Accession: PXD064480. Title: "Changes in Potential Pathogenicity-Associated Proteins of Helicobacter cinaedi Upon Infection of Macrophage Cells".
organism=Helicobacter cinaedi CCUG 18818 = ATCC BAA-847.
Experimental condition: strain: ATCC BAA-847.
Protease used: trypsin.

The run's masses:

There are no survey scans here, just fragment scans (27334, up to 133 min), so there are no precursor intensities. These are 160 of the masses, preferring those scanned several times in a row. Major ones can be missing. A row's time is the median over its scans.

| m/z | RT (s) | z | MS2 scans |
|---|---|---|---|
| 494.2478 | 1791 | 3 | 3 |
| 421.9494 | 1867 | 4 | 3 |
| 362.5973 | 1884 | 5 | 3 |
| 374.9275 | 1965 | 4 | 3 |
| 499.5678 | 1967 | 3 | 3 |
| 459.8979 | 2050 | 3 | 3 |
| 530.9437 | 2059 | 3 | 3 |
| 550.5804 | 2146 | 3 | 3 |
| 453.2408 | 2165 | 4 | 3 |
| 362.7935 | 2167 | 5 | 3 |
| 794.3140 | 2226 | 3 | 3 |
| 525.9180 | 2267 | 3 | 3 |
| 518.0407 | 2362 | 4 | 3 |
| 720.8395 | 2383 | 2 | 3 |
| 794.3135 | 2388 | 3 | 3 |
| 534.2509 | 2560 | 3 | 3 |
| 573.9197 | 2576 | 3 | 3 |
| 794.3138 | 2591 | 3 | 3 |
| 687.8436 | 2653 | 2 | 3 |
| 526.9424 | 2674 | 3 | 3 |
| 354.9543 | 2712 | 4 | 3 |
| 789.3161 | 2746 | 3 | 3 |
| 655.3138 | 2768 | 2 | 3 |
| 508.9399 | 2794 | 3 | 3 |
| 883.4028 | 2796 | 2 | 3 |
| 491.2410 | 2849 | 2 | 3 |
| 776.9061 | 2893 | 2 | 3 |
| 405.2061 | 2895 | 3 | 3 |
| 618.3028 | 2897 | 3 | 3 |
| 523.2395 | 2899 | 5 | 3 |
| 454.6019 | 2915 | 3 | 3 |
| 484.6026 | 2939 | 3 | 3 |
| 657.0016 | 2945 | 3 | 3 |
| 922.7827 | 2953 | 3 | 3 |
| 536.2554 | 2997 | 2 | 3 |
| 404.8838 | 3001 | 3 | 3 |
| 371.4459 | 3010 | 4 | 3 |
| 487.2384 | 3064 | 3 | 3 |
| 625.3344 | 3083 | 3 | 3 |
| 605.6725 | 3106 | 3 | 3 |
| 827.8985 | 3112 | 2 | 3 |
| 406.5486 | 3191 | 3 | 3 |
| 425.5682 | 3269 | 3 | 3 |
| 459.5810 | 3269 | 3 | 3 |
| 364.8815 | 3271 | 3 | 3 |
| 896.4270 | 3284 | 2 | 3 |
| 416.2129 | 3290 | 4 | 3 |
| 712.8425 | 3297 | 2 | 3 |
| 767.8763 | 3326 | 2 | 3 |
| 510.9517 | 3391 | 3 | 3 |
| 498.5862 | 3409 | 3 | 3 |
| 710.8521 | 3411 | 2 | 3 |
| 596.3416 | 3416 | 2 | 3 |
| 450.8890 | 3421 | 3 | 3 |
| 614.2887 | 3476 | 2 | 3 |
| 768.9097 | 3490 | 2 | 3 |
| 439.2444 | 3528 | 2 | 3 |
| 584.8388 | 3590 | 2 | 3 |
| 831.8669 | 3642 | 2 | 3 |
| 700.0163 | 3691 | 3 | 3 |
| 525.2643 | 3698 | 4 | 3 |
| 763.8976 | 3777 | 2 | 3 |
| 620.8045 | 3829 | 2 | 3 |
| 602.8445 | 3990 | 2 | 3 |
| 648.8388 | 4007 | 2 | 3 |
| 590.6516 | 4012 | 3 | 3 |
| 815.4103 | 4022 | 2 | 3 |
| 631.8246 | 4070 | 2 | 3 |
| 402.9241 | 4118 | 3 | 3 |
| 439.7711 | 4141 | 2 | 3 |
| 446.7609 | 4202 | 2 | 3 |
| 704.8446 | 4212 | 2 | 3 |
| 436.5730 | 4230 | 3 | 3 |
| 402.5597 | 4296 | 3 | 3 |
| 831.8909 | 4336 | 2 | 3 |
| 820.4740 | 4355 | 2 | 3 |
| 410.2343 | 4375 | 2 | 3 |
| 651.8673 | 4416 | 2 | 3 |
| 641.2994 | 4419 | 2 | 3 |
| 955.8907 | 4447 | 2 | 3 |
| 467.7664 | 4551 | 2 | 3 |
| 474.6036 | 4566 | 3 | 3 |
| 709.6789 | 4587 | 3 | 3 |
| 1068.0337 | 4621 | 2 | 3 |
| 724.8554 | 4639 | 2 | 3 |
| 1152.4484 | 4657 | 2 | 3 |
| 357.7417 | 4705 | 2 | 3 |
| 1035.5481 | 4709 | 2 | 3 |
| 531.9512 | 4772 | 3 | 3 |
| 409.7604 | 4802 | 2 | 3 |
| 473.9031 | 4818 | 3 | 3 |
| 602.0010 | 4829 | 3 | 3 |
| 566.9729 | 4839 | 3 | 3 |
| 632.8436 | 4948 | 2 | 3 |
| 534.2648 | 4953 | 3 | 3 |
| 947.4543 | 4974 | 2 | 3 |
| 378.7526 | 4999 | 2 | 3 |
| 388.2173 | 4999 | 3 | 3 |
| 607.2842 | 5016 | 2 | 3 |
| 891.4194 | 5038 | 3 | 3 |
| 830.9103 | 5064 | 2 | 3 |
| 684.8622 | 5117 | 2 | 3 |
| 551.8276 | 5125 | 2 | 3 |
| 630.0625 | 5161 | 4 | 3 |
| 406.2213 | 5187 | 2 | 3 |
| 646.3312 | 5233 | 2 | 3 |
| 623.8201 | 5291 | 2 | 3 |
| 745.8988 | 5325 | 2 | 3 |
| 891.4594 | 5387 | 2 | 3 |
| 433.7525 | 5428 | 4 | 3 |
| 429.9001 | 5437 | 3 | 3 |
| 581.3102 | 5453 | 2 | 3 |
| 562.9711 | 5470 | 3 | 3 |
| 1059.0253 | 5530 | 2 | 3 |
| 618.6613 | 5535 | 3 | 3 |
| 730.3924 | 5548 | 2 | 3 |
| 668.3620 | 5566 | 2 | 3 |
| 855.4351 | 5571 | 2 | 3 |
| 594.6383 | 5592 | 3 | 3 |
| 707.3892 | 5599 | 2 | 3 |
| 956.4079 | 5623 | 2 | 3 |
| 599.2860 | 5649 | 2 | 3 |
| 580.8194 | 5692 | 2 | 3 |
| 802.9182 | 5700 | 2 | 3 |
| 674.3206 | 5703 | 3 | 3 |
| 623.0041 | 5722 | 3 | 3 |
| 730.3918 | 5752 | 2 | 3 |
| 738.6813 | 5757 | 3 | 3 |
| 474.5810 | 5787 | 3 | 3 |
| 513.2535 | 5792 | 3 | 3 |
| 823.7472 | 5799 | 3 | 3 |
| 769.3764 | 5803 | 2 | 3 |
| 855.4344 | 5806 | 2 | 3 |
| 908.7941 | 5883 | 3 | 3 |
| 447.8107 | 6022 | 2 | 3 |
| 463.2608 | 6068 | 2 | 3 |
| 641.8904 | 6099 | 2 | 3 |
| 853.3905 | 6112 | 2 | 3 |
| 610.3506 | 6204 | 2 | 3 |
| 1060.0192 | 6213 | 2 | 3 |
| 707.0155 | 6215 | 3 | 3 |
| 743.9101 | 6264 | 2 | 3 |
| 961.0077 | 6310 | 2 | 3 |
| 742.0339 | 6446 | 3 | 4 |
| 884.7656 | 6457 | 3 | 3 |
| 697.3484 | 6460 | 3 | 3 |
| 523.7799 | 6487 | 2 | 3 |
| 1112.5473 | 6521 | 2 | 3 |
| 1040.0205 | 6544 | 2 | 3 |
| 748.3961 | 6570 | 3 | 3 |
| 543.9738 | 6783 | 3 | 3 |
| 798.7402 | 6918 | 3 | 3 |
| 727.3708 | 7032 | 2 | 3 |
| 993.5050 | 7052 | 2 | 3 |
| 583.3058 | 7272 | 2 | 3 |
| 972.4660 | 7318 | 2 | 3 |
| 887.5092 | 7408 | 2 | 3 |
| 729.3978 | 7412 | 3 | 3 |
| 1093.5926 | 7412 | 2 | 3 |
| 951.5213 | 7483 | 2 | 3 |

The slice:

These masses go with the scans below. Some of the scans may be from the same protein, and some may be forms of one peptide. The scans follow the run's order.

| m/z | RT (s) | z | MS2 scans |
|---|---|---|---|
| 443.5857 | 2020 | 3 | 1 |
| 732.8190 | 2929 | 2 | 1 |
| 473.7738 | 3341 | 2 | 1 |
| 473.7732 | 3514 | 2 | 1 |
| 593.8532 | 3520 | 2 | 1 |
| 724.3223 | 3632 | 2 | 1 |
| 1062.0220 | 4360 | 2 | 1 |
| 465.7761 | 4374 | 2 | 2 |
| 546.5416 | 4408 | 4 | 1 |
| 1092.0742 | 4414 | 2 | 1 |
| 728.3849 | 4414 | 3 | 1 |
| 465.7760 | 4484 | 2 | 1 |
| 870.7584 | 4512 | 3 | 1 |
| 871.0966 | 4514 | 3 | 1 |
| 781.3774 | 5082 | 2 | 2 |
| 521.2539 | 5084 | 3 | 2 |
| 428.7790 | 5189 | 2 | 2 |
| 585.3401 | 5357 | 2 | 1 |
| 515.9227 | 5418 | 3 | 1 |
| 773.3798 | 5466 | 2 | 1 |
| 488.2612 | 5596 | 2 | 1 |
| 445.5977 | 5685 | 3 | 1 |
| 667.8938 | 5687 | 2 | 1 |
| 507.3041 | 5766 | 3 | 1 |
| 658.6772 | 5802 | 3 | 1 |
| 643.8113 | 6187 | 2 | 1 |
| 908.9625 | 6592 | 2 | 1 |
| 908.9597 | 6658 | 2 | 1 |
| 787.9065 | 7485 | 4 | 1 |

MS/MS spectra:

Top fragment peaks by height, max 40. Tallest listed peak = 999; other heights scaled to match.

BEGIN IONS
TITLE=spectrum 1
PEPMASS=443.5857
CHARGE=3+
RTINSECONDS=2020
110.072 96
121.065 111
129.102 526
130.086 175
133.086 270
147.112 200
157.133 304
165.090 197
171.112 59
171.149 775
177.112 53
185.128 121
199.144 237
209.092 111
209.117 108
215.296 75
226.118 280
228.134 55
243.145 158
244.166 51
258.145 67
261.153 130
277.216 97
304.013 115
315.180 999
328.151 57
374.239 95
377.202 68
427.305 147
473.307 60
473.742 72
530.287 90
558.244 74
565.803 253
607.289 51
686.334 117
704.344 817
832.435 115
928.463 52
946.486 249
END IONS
Call: VVALNKPTETEK [99%]
Ion assignments:
ion	m/z
y1	147.112
y3	377.202
y5	607.289
y6	704.344
y7	832.435
y8	946.486
y8²⁺	473.742
y9²⁺	530.287
y10²⁺	565.803
b2	199.144
y1-H2O	129.102
y1-NH3	130.086
y2-H2O	258.145
y6-H2O	686.334
y8-H2O	928.463
a2	171.149
int. AL-CO	157.133
int. VA	171.112
int. AL	185.128
int. LN	228.134
int. NK	243.145
int. PTE	328.151

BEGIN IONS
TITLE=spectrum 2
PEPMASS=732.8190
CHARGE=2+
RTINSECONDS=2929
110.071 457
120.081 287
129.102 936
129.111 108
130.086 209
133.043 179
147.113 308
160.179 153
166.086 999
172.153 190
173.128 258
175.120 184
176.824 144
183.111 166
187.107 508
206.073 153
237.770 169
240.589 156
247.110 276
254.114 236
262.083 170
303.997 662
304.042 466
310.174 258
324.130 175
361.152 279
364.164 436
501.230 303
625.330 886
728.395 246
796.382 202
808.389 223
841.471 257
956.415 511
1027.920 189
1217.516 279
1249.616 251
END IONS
Call: VM[+15.9949]NFC[+57.0215]TQEQYK isolated at M+1 [99%]
Ion assignments:
ion	m/z
y1	147.113
y2	310.174
y6	796.382
y7	956.415
y9	1217.516
b2	247.110
b3	361.152
y1-H2O	129.102
y1-NH3	130.086
b2-CH4SO	183.111
immonium F	120.081
immonium C(cam)	133.043

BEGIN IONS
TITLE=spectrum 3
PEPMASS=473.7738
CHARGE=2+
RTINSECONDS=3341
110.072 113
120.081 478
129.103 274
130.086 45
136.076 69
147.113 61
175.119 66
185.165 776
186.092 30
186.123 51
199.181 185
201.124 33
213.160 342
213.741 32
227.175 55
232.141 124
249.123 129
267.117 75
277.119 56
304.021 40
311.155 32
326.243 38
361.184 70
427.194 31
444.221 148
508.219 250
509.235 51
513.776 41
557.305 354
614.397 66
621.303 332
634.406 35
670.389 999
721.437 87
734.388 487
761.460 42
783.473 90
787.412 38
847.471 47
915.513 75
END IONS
Call: VIIIM[+15.9949]EGR [99%]
Ion assignments:
ion	m/z
y1	175.119
y2	232.141
y3	361.184
y4	508.219
y5	621.303
y5²⁺	311.155
y6	734.388
y7	847.471
b2	213.160
b3	326.243
y4-CH4SO	444.221
y5-CH4SO	557.305
y6-CH4SO	670.389
y7-CH4SO	783.473
a2	185.165
int. II-CO	199.181
int. II	227.175

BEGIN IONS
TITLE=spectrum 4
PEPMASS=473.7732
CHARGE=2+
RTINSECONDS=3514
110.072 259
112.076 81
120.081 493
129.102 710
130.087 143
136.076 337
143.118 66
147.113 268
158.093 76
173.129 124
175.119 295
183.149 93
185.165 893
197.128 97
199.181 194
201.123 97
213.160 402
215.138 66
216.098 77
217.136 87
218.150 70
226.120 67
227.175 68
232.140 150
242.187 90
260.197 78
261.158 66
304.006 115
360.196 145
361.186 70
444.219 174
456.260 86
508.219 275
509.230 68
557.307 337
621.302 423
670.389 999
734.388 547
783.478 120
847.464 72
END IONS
Same precursor as scan 3, but 3 min later. Shared peaks include scan 3's b2, y1, y2, y3, y4, y5, y6 and y7.
Call: VIIIM[+15.9949]EGR [99%]
Ion assignments:
ion	m/z
y1	175.119
y2	232.140
y3	361.186
y4	508.219
y5	621.302
y6	734.388
y7	847.464
b2	213.160
y1-NH3	158.093
y4-CH4SO	444.219
y5-CH4SO	557.307
y6-CH4SO	670.389
y7-CH4SO	783.478
a2	185.165

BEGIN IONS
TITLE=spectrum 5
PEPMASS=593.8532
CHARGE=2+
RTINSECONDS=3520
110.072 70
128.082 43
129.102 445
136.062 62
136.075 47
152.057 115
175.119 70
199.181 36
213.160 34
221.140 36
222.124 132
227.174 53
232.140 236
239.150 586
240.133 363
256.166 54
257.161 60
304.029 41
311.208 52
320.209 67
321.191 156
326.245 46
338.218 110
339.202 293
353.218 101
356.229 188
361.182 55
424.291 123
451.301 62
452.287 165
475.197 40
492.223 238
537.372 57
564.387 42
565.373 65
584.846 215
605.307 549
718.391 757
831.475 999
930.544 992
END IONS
Compared with scan 3, the neutral mass is about 240.16 Da heavier. Shared peaks include that scan's y1, y2 and y3.
Call: QKVIIIMEGR [99%]
Ion assignments:
ion	m/z
y1	175.119
y2	232.140
y3	361.182
y4	492.223
y5	605.307
y6	718.391
y7	831.475
y8	930.544
b2	257.161
b3	356.229
y4-NH3	475.197
b2-H2O	239.150
b2-NH3	240.133
b3-H2O	338.218
b3-NH3	339.202
b4-H2O	451.301
b4-NH3	452.287
b5-H2O	564.387
b5-NH3	565.373
precursor-H2O²⁺	584.846
int. II-CO	199.181
int. VI	213.160
int. II	227.174
int. VII	326.245

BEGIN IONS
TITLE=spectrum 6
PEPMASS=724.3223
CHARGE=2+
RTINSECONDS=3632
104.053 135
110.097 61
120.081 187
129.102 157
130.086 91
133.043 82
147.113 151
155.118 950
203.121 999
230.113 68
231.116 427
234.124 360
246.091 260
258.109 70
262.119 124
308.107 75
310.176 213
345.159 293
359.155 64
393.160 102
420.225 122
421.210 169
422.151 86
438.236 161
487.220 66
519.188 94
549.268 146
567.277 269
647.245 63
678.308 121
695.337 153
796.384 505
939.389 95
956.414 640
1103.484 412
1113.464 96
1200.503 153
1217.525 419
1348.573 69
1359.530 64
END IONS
Call: VMNFC[+57.0215]TQEQYK [99%]
Ion assignments:
ion	m/z
y1	147.113
y2	310.176
y3	438.236
y4	567.277
y5	695.337
y6	796.384
y7	956.414
y8	1103.484
y9	1217.525
y10	1348.573
b2	231.116
b3	345.159
y1-H2O	129.102
y1-NH3	130.086
y3-H2O	420.225
y3-NH3	421.210
y4-H2O	549.268
y5-NH3	678.308
y7-NH3	939.389
y9-NH3	1200.503
a2	203.121
int. TQ	230.113
int. NF-CO	234.124
int. MN	246.091
int. QE	258.109
int. NF	262.119
int. FC[+57.0215]	308.107
int. TQE	359.155
int. MNF	393.160
int. NFC[+57.0215]	422.151
int. C[+57.0215]TQE	519.188
immonium M	104.053
immonium F	120.081
immonium C(cam)	133.043

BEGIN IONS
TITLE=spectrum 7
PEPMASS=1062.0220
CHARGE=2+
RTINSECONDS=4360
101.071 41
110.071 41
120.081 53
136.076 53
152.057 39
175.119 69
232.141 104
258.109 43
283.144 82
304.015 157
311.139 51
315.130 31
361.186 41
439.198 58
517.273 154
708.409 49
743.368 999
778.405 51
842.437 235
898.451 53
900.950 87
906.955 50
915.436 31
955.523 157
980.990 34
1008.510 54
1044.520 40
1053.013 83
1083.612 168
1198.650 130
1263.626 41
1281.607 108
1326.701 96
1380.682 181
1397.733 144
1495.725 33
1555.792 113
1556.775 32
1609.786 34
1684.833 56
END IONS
Call: YFQEGTAQDKLVPEGVEGR [99%]
Ion assignments:
ion	m/z
y1	175.119
y2	232.141
y3	361.186
y5	517.273
y7	743.368
y8	842.437
y9	955.523
y10	1083.612
y11	1198.650
y12	1326.701
y13	1397.733
y15	1555.792
y15²⁺	778.405
y16	1684.833
y17²⁺	906.955
b2	311.139
b3	439.198
b11	1281.607
b12	1380.682
y17-NH3²⁺	898.451
a2	283.144
precursor-H2O²⁺	1053.013
int. QE	258.109
int. QEG	315.130
immonium Q	101.071
immonium F	120.081
immonium Y	136.076

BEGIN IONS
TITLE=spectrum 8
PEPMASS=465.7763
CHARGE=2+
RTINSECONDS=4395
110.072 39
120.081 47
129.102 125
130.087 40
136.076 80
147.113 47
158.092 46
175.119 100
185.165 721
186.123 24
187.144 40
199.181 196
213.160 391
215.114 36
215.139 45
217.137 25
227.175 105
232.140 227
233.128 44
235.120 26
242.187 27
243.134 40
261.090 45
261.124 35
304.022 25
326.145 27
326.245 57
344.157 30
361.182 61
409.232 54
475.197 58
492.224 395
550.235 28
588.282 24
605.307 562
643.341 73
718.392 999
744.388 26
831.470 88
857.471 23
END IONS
Relative to scan 4, this peptide measures about 15.99 Da lighter. The peaks in common include scan 4's b2, y1, y2 and y3. Moved by the same mass: that scan's y4 to 492.224, y5 to 605.307, y6 to 718.392, y7 to 831.470.
Call: VIIIMEGR [99%]
Ion assignments:
ion	m/z
y1	175.119
y2	232.140
y3	361.182
y4	492.224
y5	605.307
y6	718.392
y7	831.470
b2	213.160
b3	326.245
y1-NH3	158.092
y2-NH3	215.114
y3-NH3	344.157
y4-NH3	475.197
y5-NH3	588.282
a2	185.165
int. II-CO	199.181
int. II	227.175
int. ME	261.090

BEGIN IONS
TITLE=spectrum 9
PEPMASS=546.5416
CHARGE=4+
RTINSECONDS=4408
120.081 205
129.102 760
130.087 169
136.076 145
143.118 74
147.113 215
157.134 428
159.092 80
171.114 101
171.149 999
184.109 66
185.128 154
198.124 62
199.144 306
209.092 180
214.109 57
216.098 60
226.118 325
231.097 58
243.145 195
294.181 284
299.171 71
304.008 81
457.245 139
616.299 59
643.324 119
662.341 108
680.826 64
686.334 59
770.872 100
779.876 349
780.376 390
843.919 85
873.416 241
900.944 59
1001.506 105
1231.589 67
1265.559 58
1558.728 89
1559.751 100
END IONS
Compared with scan 1, the neutral mass is about 854.40 Da heavier. Shared peaks include that scan's b2 and y1. Moved by the same mass, divided by the ion's charge: that scan's y3 to 1231.589 (y9 here), y6 to 1558.728 (y12 here), y8²⁺ to 900.944 (y14²⁺ here).
Call: VVALNKPTETEKTEWYFK [99%]
Ion assignments:
ion	m/z
y1	147.113
y2	294.181
y3	457.245
y4	643.324
y6	873.416
y7	1001.506
y9	1231.589
y9²⁺	616.299
y10²⁺	680.826
y12	1558.728
y12²⁺	779.876
y13²⁺	843.919
y14²⁺	900.944
y16³⁺	662.341
b2	199.144
y1-H2O	129.102
y1-NH3	130.087
y12-H2O²⁺	770.872
a2	171.149
int. VA-CO	143.118
int. AL-CO	157.134
int. VA	171.114
int. AL	185.128
int. TE	231.097
int. NK	243.145
int. ALN	299.171
int. PTETEK	686.334
immonium F	120.081
immonium Y	136.076
immonium W	159.092
y12²⁺+i	780.376

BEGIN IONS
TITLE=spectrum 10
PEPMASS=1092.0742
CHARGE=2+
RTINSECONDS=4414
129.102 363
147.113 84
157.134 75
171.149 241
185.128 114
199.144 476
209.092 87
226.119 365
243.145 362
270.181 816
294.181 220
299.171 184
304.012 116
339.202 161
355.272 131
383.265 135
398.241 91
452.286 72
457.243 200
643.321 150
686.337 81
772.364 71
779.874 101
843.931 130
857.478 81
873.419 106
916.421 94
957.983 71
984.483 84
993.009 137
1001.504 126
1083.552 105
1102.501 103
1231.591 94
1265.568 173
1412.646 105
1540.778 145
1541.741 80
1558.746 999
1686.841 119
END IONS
Same neutral mass as scan 9, at another charge and at about the same time. Shared peaks include scan 9's y3, y4, y6, y7, y9, y12, y12²⁺ and y13²⁺.
Call: VVALNKPTETEKTEWYFK [99%]
Ion assignments:
ion	m/z
y1	147.113
y2	294.181
y3	457.243
y4	643.321
y5	772.364
y6	873.419
y7	1001.504
y9	1231.591
y12	1558.746
y12²⁺	779.874
y13	1686.841
y13²⁺	843.931
y16²⁺	993.009
b2	199.144
b3	270.181
b4	383.265
y1-H2O	129.102
y7-NH3	984.483
y12-NH3	1541.741
a2	171.149
a4	355.272
precursor-NH3²⁺	1083.552
int. AL-CO	157.134
int. AL	185.128
int. NK	243.145
int. ALN	299.171
int. VALN	398.241
int. PTETEK	686.337

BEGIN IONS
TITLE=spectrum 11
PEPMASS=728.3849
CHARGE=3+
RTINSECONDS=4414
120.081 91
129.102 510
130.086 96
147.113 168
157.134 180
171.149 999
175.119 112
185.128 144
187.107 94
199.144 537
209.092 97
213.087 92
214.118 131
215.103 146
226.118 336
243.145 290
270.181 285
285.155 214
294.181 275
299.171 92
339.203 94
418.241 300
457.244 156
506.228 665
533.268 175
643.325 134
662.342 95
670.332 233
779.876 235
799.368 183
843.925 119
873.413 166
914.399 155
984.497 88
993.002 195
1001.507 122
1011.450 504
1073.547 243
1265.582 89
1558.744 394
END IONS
The same neutral mass as scan 10, in a different charge state and at about the same time. Shared peaks include that scan's y3, y4, y6, y7, y12, y12²⁺, y13²⁺ and y16²⁺.
Call: VVALNKPTETEKTEWYFK [99%]
Ion assignments:
ion	m/z
y1	147.113
y2	294.181
y3	457.244
y4	643.325
y6	873.413
y7	1001.507
y12	1558.744
y12²⁺	779.876
y13²⁺	843.925
y16²⁺	993.002
y16³⁺	662.342
b2	199.144
b3	270.181
y1-H2O	129.102
y1-NH3	130.086
a2	171.149
int. AL-CO	157.134
int. AL	185.128
int. NK	243.145
int. ALN	299.171
immonium F	120.081

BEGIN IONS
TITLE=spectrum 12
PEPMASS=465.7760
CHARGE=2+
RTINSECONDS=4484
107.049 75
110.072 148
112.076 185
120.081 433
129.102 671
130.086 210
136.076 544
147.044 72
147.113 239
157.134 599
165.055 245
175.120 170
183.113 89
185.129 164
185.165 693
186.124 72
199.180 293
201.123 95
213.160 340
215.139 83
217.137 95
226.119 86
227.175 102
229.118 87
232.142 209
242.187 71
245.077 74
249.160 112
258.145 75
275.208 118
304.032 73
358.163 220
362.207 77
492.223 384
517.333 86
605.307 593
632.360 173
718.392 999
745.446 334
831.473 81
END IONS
The same precursor as scan 8. The peaks in common include that scan's b2, y1, y2, y4, y5, y6 and y7.
Call: VIIIMEGR [99%]
Ion assignments:
ion	m/z
y1	175.120
y2	232.142
y4	492.223
y5	605.307
y6	718.392
y7	831.473
b2	213.160
a2	185.165

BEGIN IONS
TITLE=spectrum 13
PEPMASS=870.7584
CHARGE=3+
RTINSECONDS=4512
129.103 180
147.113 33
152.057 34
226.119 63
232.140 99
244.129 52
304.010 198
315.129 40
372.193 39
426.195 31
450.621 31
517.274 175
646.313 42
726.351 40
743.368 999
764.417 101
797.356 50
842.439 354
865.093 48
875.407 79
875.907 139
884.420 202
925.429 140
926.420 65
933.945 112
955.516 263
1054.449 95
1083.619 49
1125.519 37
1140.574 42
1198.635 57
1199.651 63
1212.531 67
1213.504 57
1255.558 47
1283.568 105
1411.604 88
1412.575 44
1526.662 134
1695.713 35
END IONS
Call: GSADRYFQEGTAQDKLVPEGVEGR isolated at M+1 [99%]
Ion assignments:
ion	m/z
y2	232.140
y5	517.274
y6	646.313
y7	743.368
y7²⁺	372.193
y8	842.439
y9	955.516
y10	1083.619
y11	1198.635
b7	797.356
b8	925.429
b9	1054.449
b11	1212.531
b12	1283.568
b13	1411.604
b14	1526.662
b16²⁺	884.420
b17²⁺	933.945
y7-NH3	726.351
b16-H2O²⁺	875.407
b16-NH3²⁺	875.907
int. DK	244.129
int. QEG	315.129

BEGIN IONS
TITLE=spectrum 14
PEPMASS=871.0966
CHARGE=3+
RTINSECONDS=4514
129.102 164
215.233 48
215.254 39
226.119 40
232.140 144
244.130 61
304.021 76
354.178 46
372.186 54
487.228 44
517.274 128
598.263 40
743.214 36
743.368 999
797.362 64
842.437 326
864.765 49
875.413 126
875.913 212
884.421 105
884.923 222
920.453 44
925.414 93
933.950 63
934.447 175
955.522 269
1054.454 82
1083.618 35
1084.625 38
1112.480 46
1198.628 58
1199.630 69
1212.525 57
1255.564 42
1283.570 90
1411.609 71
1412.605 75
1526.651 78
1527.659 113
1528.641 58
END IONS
Call: GSADRYFQEGTAQDKLVPEGVEGR isolated at M+2 [99%]
Ion assignments:
ion	m/z
y2	232.140
y5	517.274
y7	743.368
y7²⁺	372.186
y8	842.437
y9	955.522
y10	1083.618
y11	1198.628
b5	487.228
b7	797.362
b8	925.414
b9	1054.454
b11	1212.525
b12	1283.570
b13	1411.609
b14	1526.651
b16²⁺	884.421
b17²⁺	933.950
b11-NH3²⁺	598.263
b16-H2O²⁺	875.413
b16-NH3²⁺	875.913
a12	1255.564
int. DK	244.130
b16²⁺+i	884.923
b17²⁺+i	934.447
y10+i	1084.625
y11+i	1199.630
b13+i	1412.605
b14+i	1527.659

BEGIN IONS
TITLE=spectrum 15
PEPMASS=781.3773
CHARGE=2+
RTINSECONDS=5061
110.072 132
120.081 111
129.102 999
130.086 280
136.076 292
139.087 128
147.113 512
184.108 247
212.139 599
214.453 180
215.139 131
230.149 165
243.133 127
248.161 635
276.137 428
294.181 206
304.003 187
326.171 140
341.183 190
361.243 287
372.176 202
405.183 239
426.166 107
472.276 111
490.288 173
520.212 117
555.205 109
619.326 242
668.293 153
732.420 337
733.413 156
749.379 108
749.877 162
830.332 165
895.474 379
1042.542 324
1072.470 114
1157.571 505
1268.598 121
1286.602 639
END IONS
Call: M[+15.9949]KEDFYLEELTK [99%]
Ion assignments:
ion	m/z
y1	147.113
y2	248.161
y3	361.243
y4	490.288
y5	619.326
y6	732.420
y7	895.474
y8	1042.542
y9	1157.571
y10	1286.602
b2	276.137
b3	405.183
b4	520.212
b6	830.332
b8	1072.470
y1-H2O	129.102
y1-NH3	130.086
y2-H2O	230.149
y4-H2O	472.276
y10-H2O	1268.598
b2-CH4SO	212.139
b3-CH4SO	341.183
precursor-CH4SO²⁺	749.379
int. LT	215.139
int. LE	243.133
int. LEE	372.176
int. DFY	426.166
int. EDFY	555.205
immonium F	120.081
immonium Y	136.076
precursor-CH4SO²⁺+i	749.877

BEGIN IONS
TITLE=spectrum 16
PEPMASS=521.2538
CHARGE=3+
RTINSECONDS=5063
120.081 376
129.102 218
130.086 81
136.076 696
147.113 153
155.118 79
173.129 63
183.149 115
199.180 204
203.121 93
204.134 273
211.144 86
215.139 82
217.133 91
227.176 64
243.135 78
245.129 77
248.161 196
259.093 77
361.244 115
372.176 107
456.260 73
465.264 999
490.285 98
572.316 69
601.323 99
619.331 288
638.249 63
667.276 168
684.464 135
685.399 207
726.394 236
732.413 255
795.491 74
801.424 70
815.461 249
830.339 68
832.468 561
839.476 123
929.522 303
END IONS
Same neutral mass as scan 15, in a different charge state and at about the same time. Shared peaks include that scan's b6, y1, y2, y3, y4, y5 and y6.
Call: M[+15.9949]KEDFYLEELTK [99%]
Ion assignments:
ion	m/z
y1	147.113
y2	248.161
y3	361.244
y4	490.285
y5	619.331
y6	732.413
b5	667.276
b6	830.339
y1-H2O	129.102
y1-NH3	130.086
y5-H2O	601.323
int. LEE	372.176
immonium F	120.081
immonium Y	136.076

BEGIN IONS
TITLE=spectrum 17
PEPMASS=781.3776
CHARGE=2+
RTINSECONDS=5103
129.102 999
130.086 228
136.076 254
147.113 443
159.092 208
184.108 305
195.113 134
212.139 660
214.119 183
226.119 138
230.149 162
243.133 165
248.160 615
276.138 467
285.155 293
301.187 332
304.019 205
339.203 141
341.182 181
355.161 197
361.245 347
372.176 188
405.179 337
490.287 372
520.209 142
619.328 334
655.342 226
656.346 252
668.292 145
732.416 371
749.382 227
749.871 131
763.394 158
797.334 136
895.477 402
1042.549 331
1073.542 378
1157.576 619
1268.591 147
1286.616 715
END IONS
The same precursor as scan 15. The peaks in common include that scan's y3, y4, y5, y6, y7, y8, y9 and y10.
Call: M[+15.9949]KEDFYLEELTK [99%]
Ion assignments:
ion	m/z
y1	147.113
y2	248.160
y3	361.245
y4	490.287
y5	619.328
y6	732.416
y7	895.477
y8	1042.549
y9	1157.576
y10	1286.616
b2	276.138
b3	405.179
b4	520.209
y1-H2O	129.102
y1-NH3	130.086
y2-H2O	230.149
b2-CH4SO	212.139
b3-CH4SO	341.182
precursor-CH4SO²⁺	749.382
int. LE	243.133
int. LEE	372.176
immonium Y	136.076

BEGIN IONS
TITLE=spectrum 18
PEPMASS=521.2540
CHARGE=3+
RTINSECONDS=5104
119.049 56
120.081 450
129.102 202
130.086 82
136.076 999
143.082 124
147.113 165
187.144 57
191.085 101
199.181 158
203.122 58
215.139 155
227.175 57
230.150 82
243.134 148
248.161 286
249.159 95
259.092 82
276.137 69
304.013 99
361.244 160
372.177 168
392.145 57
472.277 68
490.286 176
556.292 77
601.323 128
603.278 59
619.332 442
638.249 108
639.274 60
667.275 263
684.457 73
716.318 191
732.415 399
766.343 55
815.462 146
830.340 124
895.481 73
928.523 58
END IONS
The same neutral mass as scan 15, at another charge. Shared peaks include that scan's b6, y1, y2, y3, y4, y5, y6 and y7.
Call: M[+15.9949]KEDFYLEELTK [99%]
Ion assignments:
ion	m/z
y1	147.113
y2	248.161
y3	361.244
y4	490.286
y5	619.332
y6	732.415
y7	895.481
b2	276.137
b5	667.275
b6	830.340
y1-H2O	129.102
y1-NH3	130.086
y2-H2O	230.150
y4-H2O	472.277
y5-H2O	601.323
b5-CH4SO	603.278
b6-CH4SO	766.343
int. LT-CO	187.144
int. LT	215.139
int. LE	243.134
int. EE	259.092
int. LEE	372.177
int. EDF	392.145
immonium F	120.081
immonium Y	136.076

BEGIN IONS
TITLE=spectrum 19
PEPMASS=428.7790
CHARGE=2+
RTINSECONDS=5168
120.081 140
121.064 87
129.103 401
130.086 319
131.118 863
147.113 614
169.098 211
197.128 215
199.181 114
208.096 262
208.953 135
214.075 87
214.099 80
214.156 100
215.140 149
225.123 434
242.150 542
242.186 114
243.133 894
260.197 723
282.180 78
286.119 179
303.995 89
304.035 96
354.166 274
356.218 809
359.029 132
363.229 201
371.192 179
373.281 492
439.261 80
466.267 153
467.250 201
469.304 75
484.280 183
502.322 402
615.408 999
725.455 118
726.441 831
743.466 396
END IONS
Call: LQIELLK [99%]
Ion assignments:
ion	m/z
y1	147.113
y2	260.197
y3	373.281
y4	502.322
y5	615.408
y6	743.466
b2	242.150
b4	484.280
y1-H2O	129.103
y1-NH3	130.086
y2-H2O	242.186
y6-H2O	725.455
y6-NH3	726.441
y6-H2O²⁺	363.229
b2-NH3	225.123
b4-H2O	466.267
b4-NH3	467.250
a2	214.156
int. IE-CO	215.140
int. IE	243.133
int. IEL	356.218
int. QIE	371.192
int. IELL	469.304

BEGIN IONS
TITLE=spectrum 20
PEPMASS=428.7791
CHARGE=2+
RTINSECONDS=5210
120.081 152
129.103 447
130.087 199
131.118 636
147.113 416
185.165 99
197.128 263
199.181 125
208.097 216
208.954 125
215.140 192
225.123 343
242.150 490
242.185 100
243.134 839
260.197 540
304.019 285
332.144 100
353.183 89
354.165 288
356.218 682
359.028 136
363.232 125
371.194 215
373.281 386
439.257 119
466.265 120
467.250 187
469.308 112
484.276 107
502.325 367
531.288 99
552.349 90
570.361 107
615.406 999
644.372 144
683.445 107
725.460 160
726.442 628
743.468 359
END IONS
Same precursor as scan 19. The peaks in common include that scan's b2, b4, y1, y2, y3, y4, y5 and y6.
Call: LQIELLK [99%]
Ion assignments:
ion	m/z
y1	147.113
y2	260.197
y3	373.281
y4	502.325
y5	615.406
y6	743.468
b2	242.150
b4	484.276
y1-H2O	129.103
y1-NH3	130.087
y2-H2O	242.185
y6-H2O	725.460
y6-NH3	726.442
y6-H2O²⁺	363.232
b2-NH3	225.123
b4-H2O	466.265
b4-NH3	467.250
int. IE-CO	215.140
int. IE	243.134
int. QIE-H2O	353.183
int. IEL	356.218
int. QIE	371.194

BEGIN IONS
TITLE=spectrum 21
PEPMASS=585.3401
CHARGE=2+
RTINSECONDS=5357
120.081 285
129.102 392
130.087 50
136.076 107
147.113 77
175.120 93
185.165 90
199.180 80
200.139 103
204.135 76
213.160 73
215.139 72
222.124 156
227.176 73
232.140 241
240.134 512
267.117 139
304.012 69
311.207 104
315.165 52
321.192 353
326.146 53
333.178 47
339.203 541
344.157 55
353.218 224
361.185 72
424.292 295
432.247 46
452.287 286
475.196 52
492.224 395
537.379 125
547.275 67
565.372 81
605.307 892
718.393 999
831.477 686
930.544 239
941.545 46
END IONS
Against scan 5, this peptide measures about 17.03 Da lighter. The peaks in common include that scan's y1, y2, y3, y4, y5, y6, y7 and y8. Shifted by that mass: scan 5's b2 to 240.134, b3 to 339.203.
Call: [-17.0265]-QKVIIIMEGR [99%]
Ion assignments:
ion	m/z
y1	175.120
y2	232.140
y3	361.185
y4	492.224
y5	605.307
y6	718.393
y7	831.477
y8	930.544
b2	240.134
b3	339.203
b4	452.287
b5	565.372
y3-NH3	344.157
y4-NH3	475.196
b2-H2O	222.124
b3-H2O	321.192
a3	311.207
a4	424.292
a5	537.379
int. VI-CO	185.165
int. II-CO	199.180
int. VI	213.160
int. II	227.176

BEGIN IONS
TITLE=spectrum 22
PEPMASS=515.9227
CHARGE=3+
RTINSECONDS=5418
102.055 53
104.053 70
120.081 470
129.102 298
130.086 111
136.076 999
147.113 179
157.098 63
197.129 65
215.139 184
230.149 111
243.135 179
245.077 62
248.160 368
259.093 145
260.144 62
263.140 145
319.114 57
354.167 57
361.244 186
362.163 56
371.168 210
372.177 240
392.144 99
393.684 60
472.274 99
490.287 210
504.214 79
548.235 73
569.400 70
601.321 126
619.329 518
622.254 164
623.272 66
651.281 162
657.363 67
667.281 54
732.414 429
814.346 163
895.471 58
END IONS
Relative to scan 16, the neutral mass is about 15.99 Da lighter. Recurring here: that scan's y1, y2, y3, y4, y5 and y6. Moved by the same mass: scan 16's b5 to 651.281, b6 to 814.346.
Call: MKEDFYLEELTK [99%]
Ion assignments:
ion	m/z
y1	147.113
y2	248.160
y3	361.244
y4	490.287
y5	619.329
y6	732.414
y7	895.471
b2	260.144
b4	504.214
b5	651.281
b6	814.346
y1-H2O	129.102
y1-NH3	130.086
y2-H2O	230.149
y4-H2O	472.274
y5-H2O	601.321
int. LT-H2O	197.129
int. LT	215.139
int. LE	243.135
int. ED	245.077
int. EE	259.093
int. LEE-H2O	354.167
int. LEE	372.177
int. EDF	392.144
immonium E	102.055
immonium M	104.053
immonium F	120.081
immonium Y	136.076

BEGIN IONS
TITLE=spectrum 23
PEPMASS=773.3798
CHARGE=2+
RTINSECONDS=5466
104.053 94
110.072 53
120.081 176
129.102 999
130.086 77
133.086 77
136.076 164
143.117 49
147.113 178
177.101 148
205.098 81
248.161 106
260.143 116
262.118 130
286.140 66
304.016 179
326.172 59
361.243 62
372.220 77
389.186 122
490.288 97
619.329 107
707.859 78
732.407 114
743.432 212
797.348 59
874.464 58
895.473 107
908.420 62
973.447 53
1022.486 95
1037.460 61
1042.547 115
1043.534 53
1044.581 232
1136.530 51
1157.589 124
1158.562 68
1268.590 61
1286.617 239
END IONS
The same neutral mass as scan 22, in a different charge state. The peaks in common include that scan's b2, y1, y2, y3, y4, y5, y6 and y7.
Call: MKEDFYLEELTK [99%]
Ion assignments:
ion	m/z
y1	147.113
y2	248.161
y3	361.243
y4	490.288
y5	619.329
y6	732.407
y7	895.473
y8	1042.547
y10	1286.617
y11²⁺	707.859
b2	260.143
b3	389.186
y1-H2O	129.102
y1-NH3	130.086
immonium M	104.053
immonium F	120.081
immonium Y	136.076

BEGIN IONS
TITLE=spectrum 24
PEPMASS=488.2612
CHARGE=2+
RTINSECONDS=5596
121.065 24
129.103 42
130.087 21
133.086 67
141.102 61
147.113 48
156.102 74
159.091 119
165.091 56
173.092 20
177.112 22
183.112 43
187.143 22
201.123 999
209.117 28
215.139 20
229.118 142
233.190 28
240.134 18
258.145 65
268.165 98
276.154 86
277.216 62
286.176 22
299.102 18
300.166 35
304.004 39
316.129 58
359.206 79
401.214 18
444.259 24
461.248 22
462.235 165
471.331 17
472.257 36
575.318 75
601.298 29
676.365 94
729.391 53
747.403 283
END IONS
Call: DIATLWEK [99%]
Ion assignments:
ion	m/z
y1	147.113
y2	276.154
y3	462.235
y4	575.318
y5	676.365
y6	747.403
b2	229.118
y1-H2O	129.103
y1-NH3	130.087
y2-H2O	258.145
y6-H2O	729.391
a2	201.123
int. AT	173.092
int. TL-CO	187.143
int. TL	215.139
int. IAT-H2O	268.165
int. IAT	286.176
int. WE	316.129
int. ATLW	472.257
immonium W	159.091

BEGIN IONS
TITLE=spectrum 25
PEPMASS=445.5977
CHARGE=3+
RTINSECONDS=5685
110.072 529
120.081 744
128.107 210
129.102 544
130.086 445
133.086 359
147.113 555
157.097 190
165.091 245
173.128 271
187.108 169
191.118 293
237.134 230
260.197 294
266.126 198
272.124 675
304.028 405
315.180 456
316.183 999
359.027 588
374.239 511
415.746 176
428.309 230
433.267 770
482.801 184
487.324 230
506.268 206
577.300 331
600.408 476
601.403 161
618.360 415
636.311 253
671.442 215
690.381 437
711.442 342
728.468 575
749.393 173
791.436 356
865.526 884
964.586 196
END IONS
Call: VGDVVHQLIGGLK [99%]
Ion assignments:
ion	m/z
y1	147.113
y2	260.197
y4	374.239
y5	487.324
y6	600.408
y7	728.468
y8	865.526
y8²⁺	433.267
y9	964.586
y9²⁺	482.801
y12²⁺	618.360
b2	157.097
b3	272.124
y1-NH3	130.086
y7-NH3	711.442
a2	129.102
int. VH	237.134
int. HQ	266.126
immonium H	110.072

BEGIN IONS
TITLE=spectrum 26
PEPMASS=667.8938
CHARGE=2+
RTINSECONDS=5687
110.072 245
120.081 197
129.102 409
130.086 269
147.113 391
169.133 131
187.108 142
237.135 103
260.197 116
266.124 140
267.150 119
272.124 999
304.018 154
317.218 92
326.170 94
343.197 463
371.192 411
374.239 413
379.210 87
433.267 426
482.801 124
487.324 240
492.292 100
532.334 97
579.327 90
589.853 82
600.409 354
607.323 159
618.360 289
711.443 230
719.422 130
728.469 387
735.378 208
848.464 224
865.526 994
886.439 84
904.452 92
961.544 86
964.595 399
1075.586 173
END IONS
Same neutral mass as scan 25, at another charge and at about the same time. Shared peaks include scan 25's y5, y6, y7, y8, y8²⁺, y9, y9²⁺ and y12²⁺.
Call: VGDVVHQLIGGLK [99%]
Ion assignments:
ion	m/z
y1	147.113
y2	260.197
y3	317.218
y4	374.239
y5	487.324
y6	600.409
y7	728.469
y8	865.526
y8²⁺	433.267
y9	964.595
y9²⁺	482.801
y10²⁺	532.334
y11²⁺	589.853
y12²⁺	618.360
b3	272.124
b4	371.192
b6	607.323
b7	735.378
b8	848.464
b9	961.544
b11	1075.586
y1-NH3	130.086
y7-NH3	711.443
a2	129.102
a4	343.197
a6	579.327
int. VH	237.135
int. HQ	266.124
int. HQL	379.210
int. HQLI	492.292
immonium H	110.072

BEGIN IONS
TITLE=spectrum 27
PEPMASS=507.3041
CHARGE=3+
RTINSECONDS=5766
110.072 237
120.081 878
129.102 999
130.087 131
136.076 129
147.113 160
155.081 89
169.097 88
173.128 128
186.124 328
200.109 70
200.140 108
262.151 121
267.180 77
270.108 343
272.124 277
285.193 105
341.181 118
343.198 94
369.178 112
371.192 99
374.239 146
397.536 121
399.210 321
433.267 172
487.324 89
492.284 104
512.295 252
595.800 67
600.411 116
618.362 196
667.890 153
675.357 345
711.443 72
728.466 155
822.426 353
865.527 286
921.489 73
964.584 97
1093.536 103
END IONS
Compared with scan 26, this peptide measures about 185.12 Da heavier. Shared peaks include that scan's y1, y4, y5, y6, y7, y8, y8²⁺ and y12²⁺.
Call: GKVGDVVHQLIGGLK [99%]
Ion assignments:
ion	m/z
y1	147.113
y4	374.239
y5	487.324
y6	600.411
y7	728.466
y8	865.527
y8²⁺	433.267
y12²⁺	618.362
y13²⁺	667.890
b2	186.124
b3	285.193
y1-H2O	129.102
y1-NH3	130.087
y7-NH3	711.443
b2-NH3	169.097
b3-H2O	267.180
int. VGD	272.124
int. VGDV	371.192
immonium H	110.072

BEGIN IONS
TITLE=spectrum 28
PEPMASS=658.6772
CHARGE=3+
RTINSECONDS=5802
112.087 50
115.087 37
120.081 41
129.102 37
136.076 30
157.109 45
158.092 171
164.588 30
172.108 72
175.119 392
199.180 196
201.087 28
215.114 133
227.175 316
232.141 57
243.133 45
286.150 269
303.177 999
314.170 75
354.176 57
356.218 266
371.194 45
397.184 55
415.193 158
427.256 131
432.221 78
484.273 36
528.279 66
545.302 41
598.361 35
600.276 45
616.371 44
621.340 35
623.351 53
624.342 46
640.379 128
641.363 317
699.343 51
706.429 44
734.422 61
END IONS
Call: RYISTLPSGGEIVFYDR isolated at M+1 [85%]
Ion assignments:
ion	m/z
y1	175.119
y4	600.276
y5	699.343
b5	621.340
b6	734.422
y1-H2O	157.109
y1-NH3	158.092
a6	706.429
immonium R-NH3	112.087
immonium F	120.081
immonium Y	136.076

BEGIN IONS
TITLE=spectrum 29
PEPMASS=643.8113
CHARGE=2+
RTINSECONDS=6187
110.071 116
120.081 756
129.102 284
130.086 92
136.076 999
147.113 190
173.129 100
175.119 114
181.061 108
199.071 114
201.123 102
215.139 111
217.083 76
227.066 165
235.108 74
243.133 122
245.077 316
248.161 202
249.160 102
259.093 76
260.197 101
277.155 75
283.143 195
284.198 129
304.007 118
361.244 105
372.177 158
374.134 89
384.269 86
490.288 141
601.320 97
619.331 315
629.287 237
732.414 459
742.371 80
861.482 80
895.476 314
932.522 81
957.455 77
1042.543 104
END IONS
Relative to scan 23, this peptide measures about 259.14 Da lighter. Shared peaks include that scan's y1, y2, y3, y4, y5, y6, y7 and y8.
Call: EDFYLEELTK [99%]
Ion assignments:
ion	m/z
y1	147.113
y2	248.161
y3	361.244
y4	490.288
y5	619.331
y6	732.414
y7	895.476
y8	1042.543
b2	245.077
y1-H2O	129.102
y1-NH3	130.086
y5-H2O	601.320
b2-H2O	227.066
b3-H2O	374.134
a2	217.083
int. LT	215.139
int. LE	243.133
int. YL-CO	249.160
int. EE	259.093
int. YL	277.155
int. LEE	372.177
immonium F	120.081
immonium Y	136.076

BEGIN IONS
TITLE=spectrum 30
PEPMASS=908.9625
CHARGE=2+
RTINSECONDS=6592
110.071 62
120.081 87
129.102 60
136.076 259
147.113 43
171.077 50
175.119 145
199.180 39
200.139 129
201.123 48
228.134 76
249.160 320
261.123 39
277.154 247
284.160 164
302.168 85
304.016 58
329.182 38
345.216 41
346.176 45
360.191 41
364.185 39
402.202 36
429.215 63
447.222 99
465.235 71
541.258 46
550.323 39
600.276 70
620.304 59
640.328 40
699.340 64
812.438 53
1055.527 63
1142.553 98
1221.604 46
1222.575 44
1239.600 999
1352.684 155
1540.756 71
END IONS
Call: YISTLPSGGEIVFYDR [99%]
Ion assignments:
ion	m/z
y1	175.119
y4	600.276
y5	699.340
y6	812.438
y9	1055.527
y10	1142.553
y11	1239.600
y11²⁺	620.304
y12	1352.684
y14	1540.756
b2	277.154
b3	364.185
b4	465.235
y11-H2O	1221.604
y11-NH3	1222.575
b3-H2O	346.176
b4-H2O	447.222
a2	249.160
int. IS	201.123
int. IST-H2O	284.160
int. IST	302.168
int. PSGGEI	541.258
immonium F	120.081
immonium Y	136.076

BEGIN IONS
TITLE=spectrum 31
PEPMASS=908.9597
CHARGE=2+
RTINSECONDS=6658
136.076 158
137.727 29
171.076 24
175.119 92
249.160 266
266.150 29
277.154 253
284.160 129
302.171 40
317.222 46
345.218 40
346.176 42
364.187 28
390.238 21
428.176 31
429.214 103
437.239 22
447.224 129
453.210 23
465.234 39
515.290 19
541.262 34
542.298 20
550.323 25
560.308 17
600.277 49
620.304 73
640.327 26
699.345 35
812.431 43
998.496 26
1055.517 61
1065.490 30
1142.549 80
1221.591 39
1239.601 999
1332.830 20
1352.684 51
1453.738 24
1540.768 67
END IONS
The same precursor as scan 30. Shared peaks include that scan's y5, y6, y9, y10, y11, y11²⁺, y12 and y14.
Call: YISTLPSGGEIVFYDR [99%]
Ion assignments:
ion	m/z
y1	175.119
y3	453.210
y4	600.277
y5	699.345
y6	812.431
y8	998.496
y9	1055.517
y10	1142.549
y11	1239.601
y11²⁺	620.304
y12	1352.684
y13	1453.738
y14	1540.768
b2	277.154
b3	364.187
b4	465.234
y11-H2O	1221.591
b3-H2O	346.176
b4-H2O	447.224
b5-H2O	560.308
a2	249.160
a4	437.239
int. IST-H2O	284.160
int. IST	302.171
int. PSGGE	428.176
int. PSGGEI	541.262
immonium Y	136.076

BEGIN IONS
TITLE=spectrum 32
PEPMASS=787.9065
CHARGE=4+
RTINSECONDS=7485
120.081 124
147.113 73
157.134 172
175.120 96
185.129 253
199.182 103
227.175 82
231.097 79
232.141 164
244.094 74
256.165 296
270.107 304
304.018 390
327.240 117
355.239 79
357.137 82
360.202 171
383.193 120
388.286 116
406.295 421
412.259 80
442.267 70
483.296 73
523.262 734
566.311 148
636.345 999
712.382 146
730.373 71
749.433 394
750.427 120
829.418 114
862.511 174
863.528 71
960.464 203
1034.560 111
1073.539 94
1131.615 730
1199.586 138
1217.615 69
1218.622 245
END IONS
Call: ALAVGASC[+57.0215]VMIGSLLAGTEESPGDLIIYQGR [99%]
Ion assignments:
ion	m/z
y1	175.120
y2	232.141
y3	360.202
y4	523.262
y5	636.345
y6	749.433
y7	862.511
y9	1034.560
y10	1131.615
y10²⁺	566.311
b2	185.129
b3	256.165
b4	355.239
b5	412.259
b6	483.296
b9	829.418
b10	960.464
b11	1073.539
b13	1217.615
b13-H2O	1199.586
a2	157.134
a4	327.240
int. LL-CO	199.182
int. LL	227.175
int. TE	231.097
int. PGD	270.107
int. SPGD	357.137
int. PGDL	383.193

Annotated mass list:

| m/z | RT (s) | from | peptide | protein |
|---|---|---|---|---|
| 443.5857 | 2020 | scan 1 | VVALNKPTETEK | ppk2 |
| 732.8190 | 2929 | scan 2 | VM[+15.9949]NFC[+57.0215]TQEQYK isolated at M+1 | ppk2 |
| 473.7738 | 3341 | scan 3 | VIIIM[+15.9949]EGR | ppk2 |
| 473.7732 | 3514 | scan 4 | VIIIM[+15.9949]EGR | ppk2 |
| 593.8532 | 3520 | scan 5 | QKVIIIMEGR | ppk2 |
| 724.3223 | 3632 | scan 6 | VMNFC[+57.0215]TQEQYK | ppk2 |
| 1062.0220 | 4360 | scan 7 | YFQEGTAQDKLVPEGVEGR | guaB |
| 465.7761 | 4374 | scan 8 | VIIIMEGR | ppk2 |
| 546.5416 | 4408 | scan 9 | VVALNKPTETEKTEWYFK | ppk2 |
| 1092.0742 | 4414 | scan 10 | VVALNKPTETEKTEWYFK | ppk2 |
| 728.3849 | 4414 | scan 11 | VVALNKPTETEKTEWYFK | ppk2 |
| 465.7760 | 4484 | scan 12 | VIIIMEGR | ppk2 |
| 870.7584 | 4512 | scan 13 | GSADRYFQEGTAQDKLVPEGVEGR isolated at M+1 | guaB |
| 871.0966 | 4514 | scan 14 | GSADRYFQEGTAQDKLVPEGVEGR isolated at M+2 | guaB |
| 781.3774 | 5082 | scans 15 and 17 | M[+15.9949]KEDFYLEELTK | ppk2 |
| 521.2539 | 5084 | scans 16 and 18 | M[+15.9949]KEDFYLEELTK | ppk2 |
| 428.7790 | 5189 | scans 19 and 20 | LQIELLK | ppk2 |
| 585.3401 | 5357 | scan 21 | [-17.0265]-QKVIIIMEGR | ppk2 |
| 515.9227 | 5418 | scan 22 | MKEDFYLEELTK | ppk2 |
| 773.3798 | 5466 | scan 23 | MKEDFYLEELTK | ppk2 |
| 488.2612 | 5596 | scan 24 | DIATLWEK | guaB |
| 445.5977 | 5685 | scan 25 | VGDVVHQLIGGLK | guaB |
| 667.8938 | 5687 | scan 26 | VGDVVHQLIGGLK | guaB |
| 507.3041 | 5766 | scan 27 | GKVGDVVHQLIGGLK | guaB |
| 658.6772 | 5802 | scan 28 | RYISTLPSGGEIVFYDR isolated at M+1 | ppk2 |
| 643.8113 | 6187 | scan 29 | EDFYLEELTK | ppk2 |
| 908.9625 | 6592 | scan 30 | YISTLPSGGEIVFYDR | ppk2 |
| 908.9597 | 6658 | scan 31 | YISTLPSGGEIVFYDR | ppk2 |
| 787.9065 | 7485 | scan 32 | ALAVGASC[+57.0215]VMIGSLLAGTEESPGDLIIYQGR | guaB |

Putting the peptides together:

- Scans 1, 2, 3, 4, 5, 6, 8, 9, 10, 11, 12, 15, 16, 17, 18, 19, 20, 21, 22, 23, 28, 29, 30 and 31: 10 peptides of ADP/GDP-polyphosphate phosphotransferase (ppk2, A0AAI8MHA8). These scans cover residues 29-47, 57-66, 89-123 and 134-144 of its 359 residues.
- Scans 7, 13, 14, 24, 25, 26, 27 and 32: 6 peptides of Inosine-5'-monophosphate dehydrogenase (guaB, A0AAI8ML05). These scans cover residues 345-375, 392-415, 420-434 and 444-451 of its 481 residues.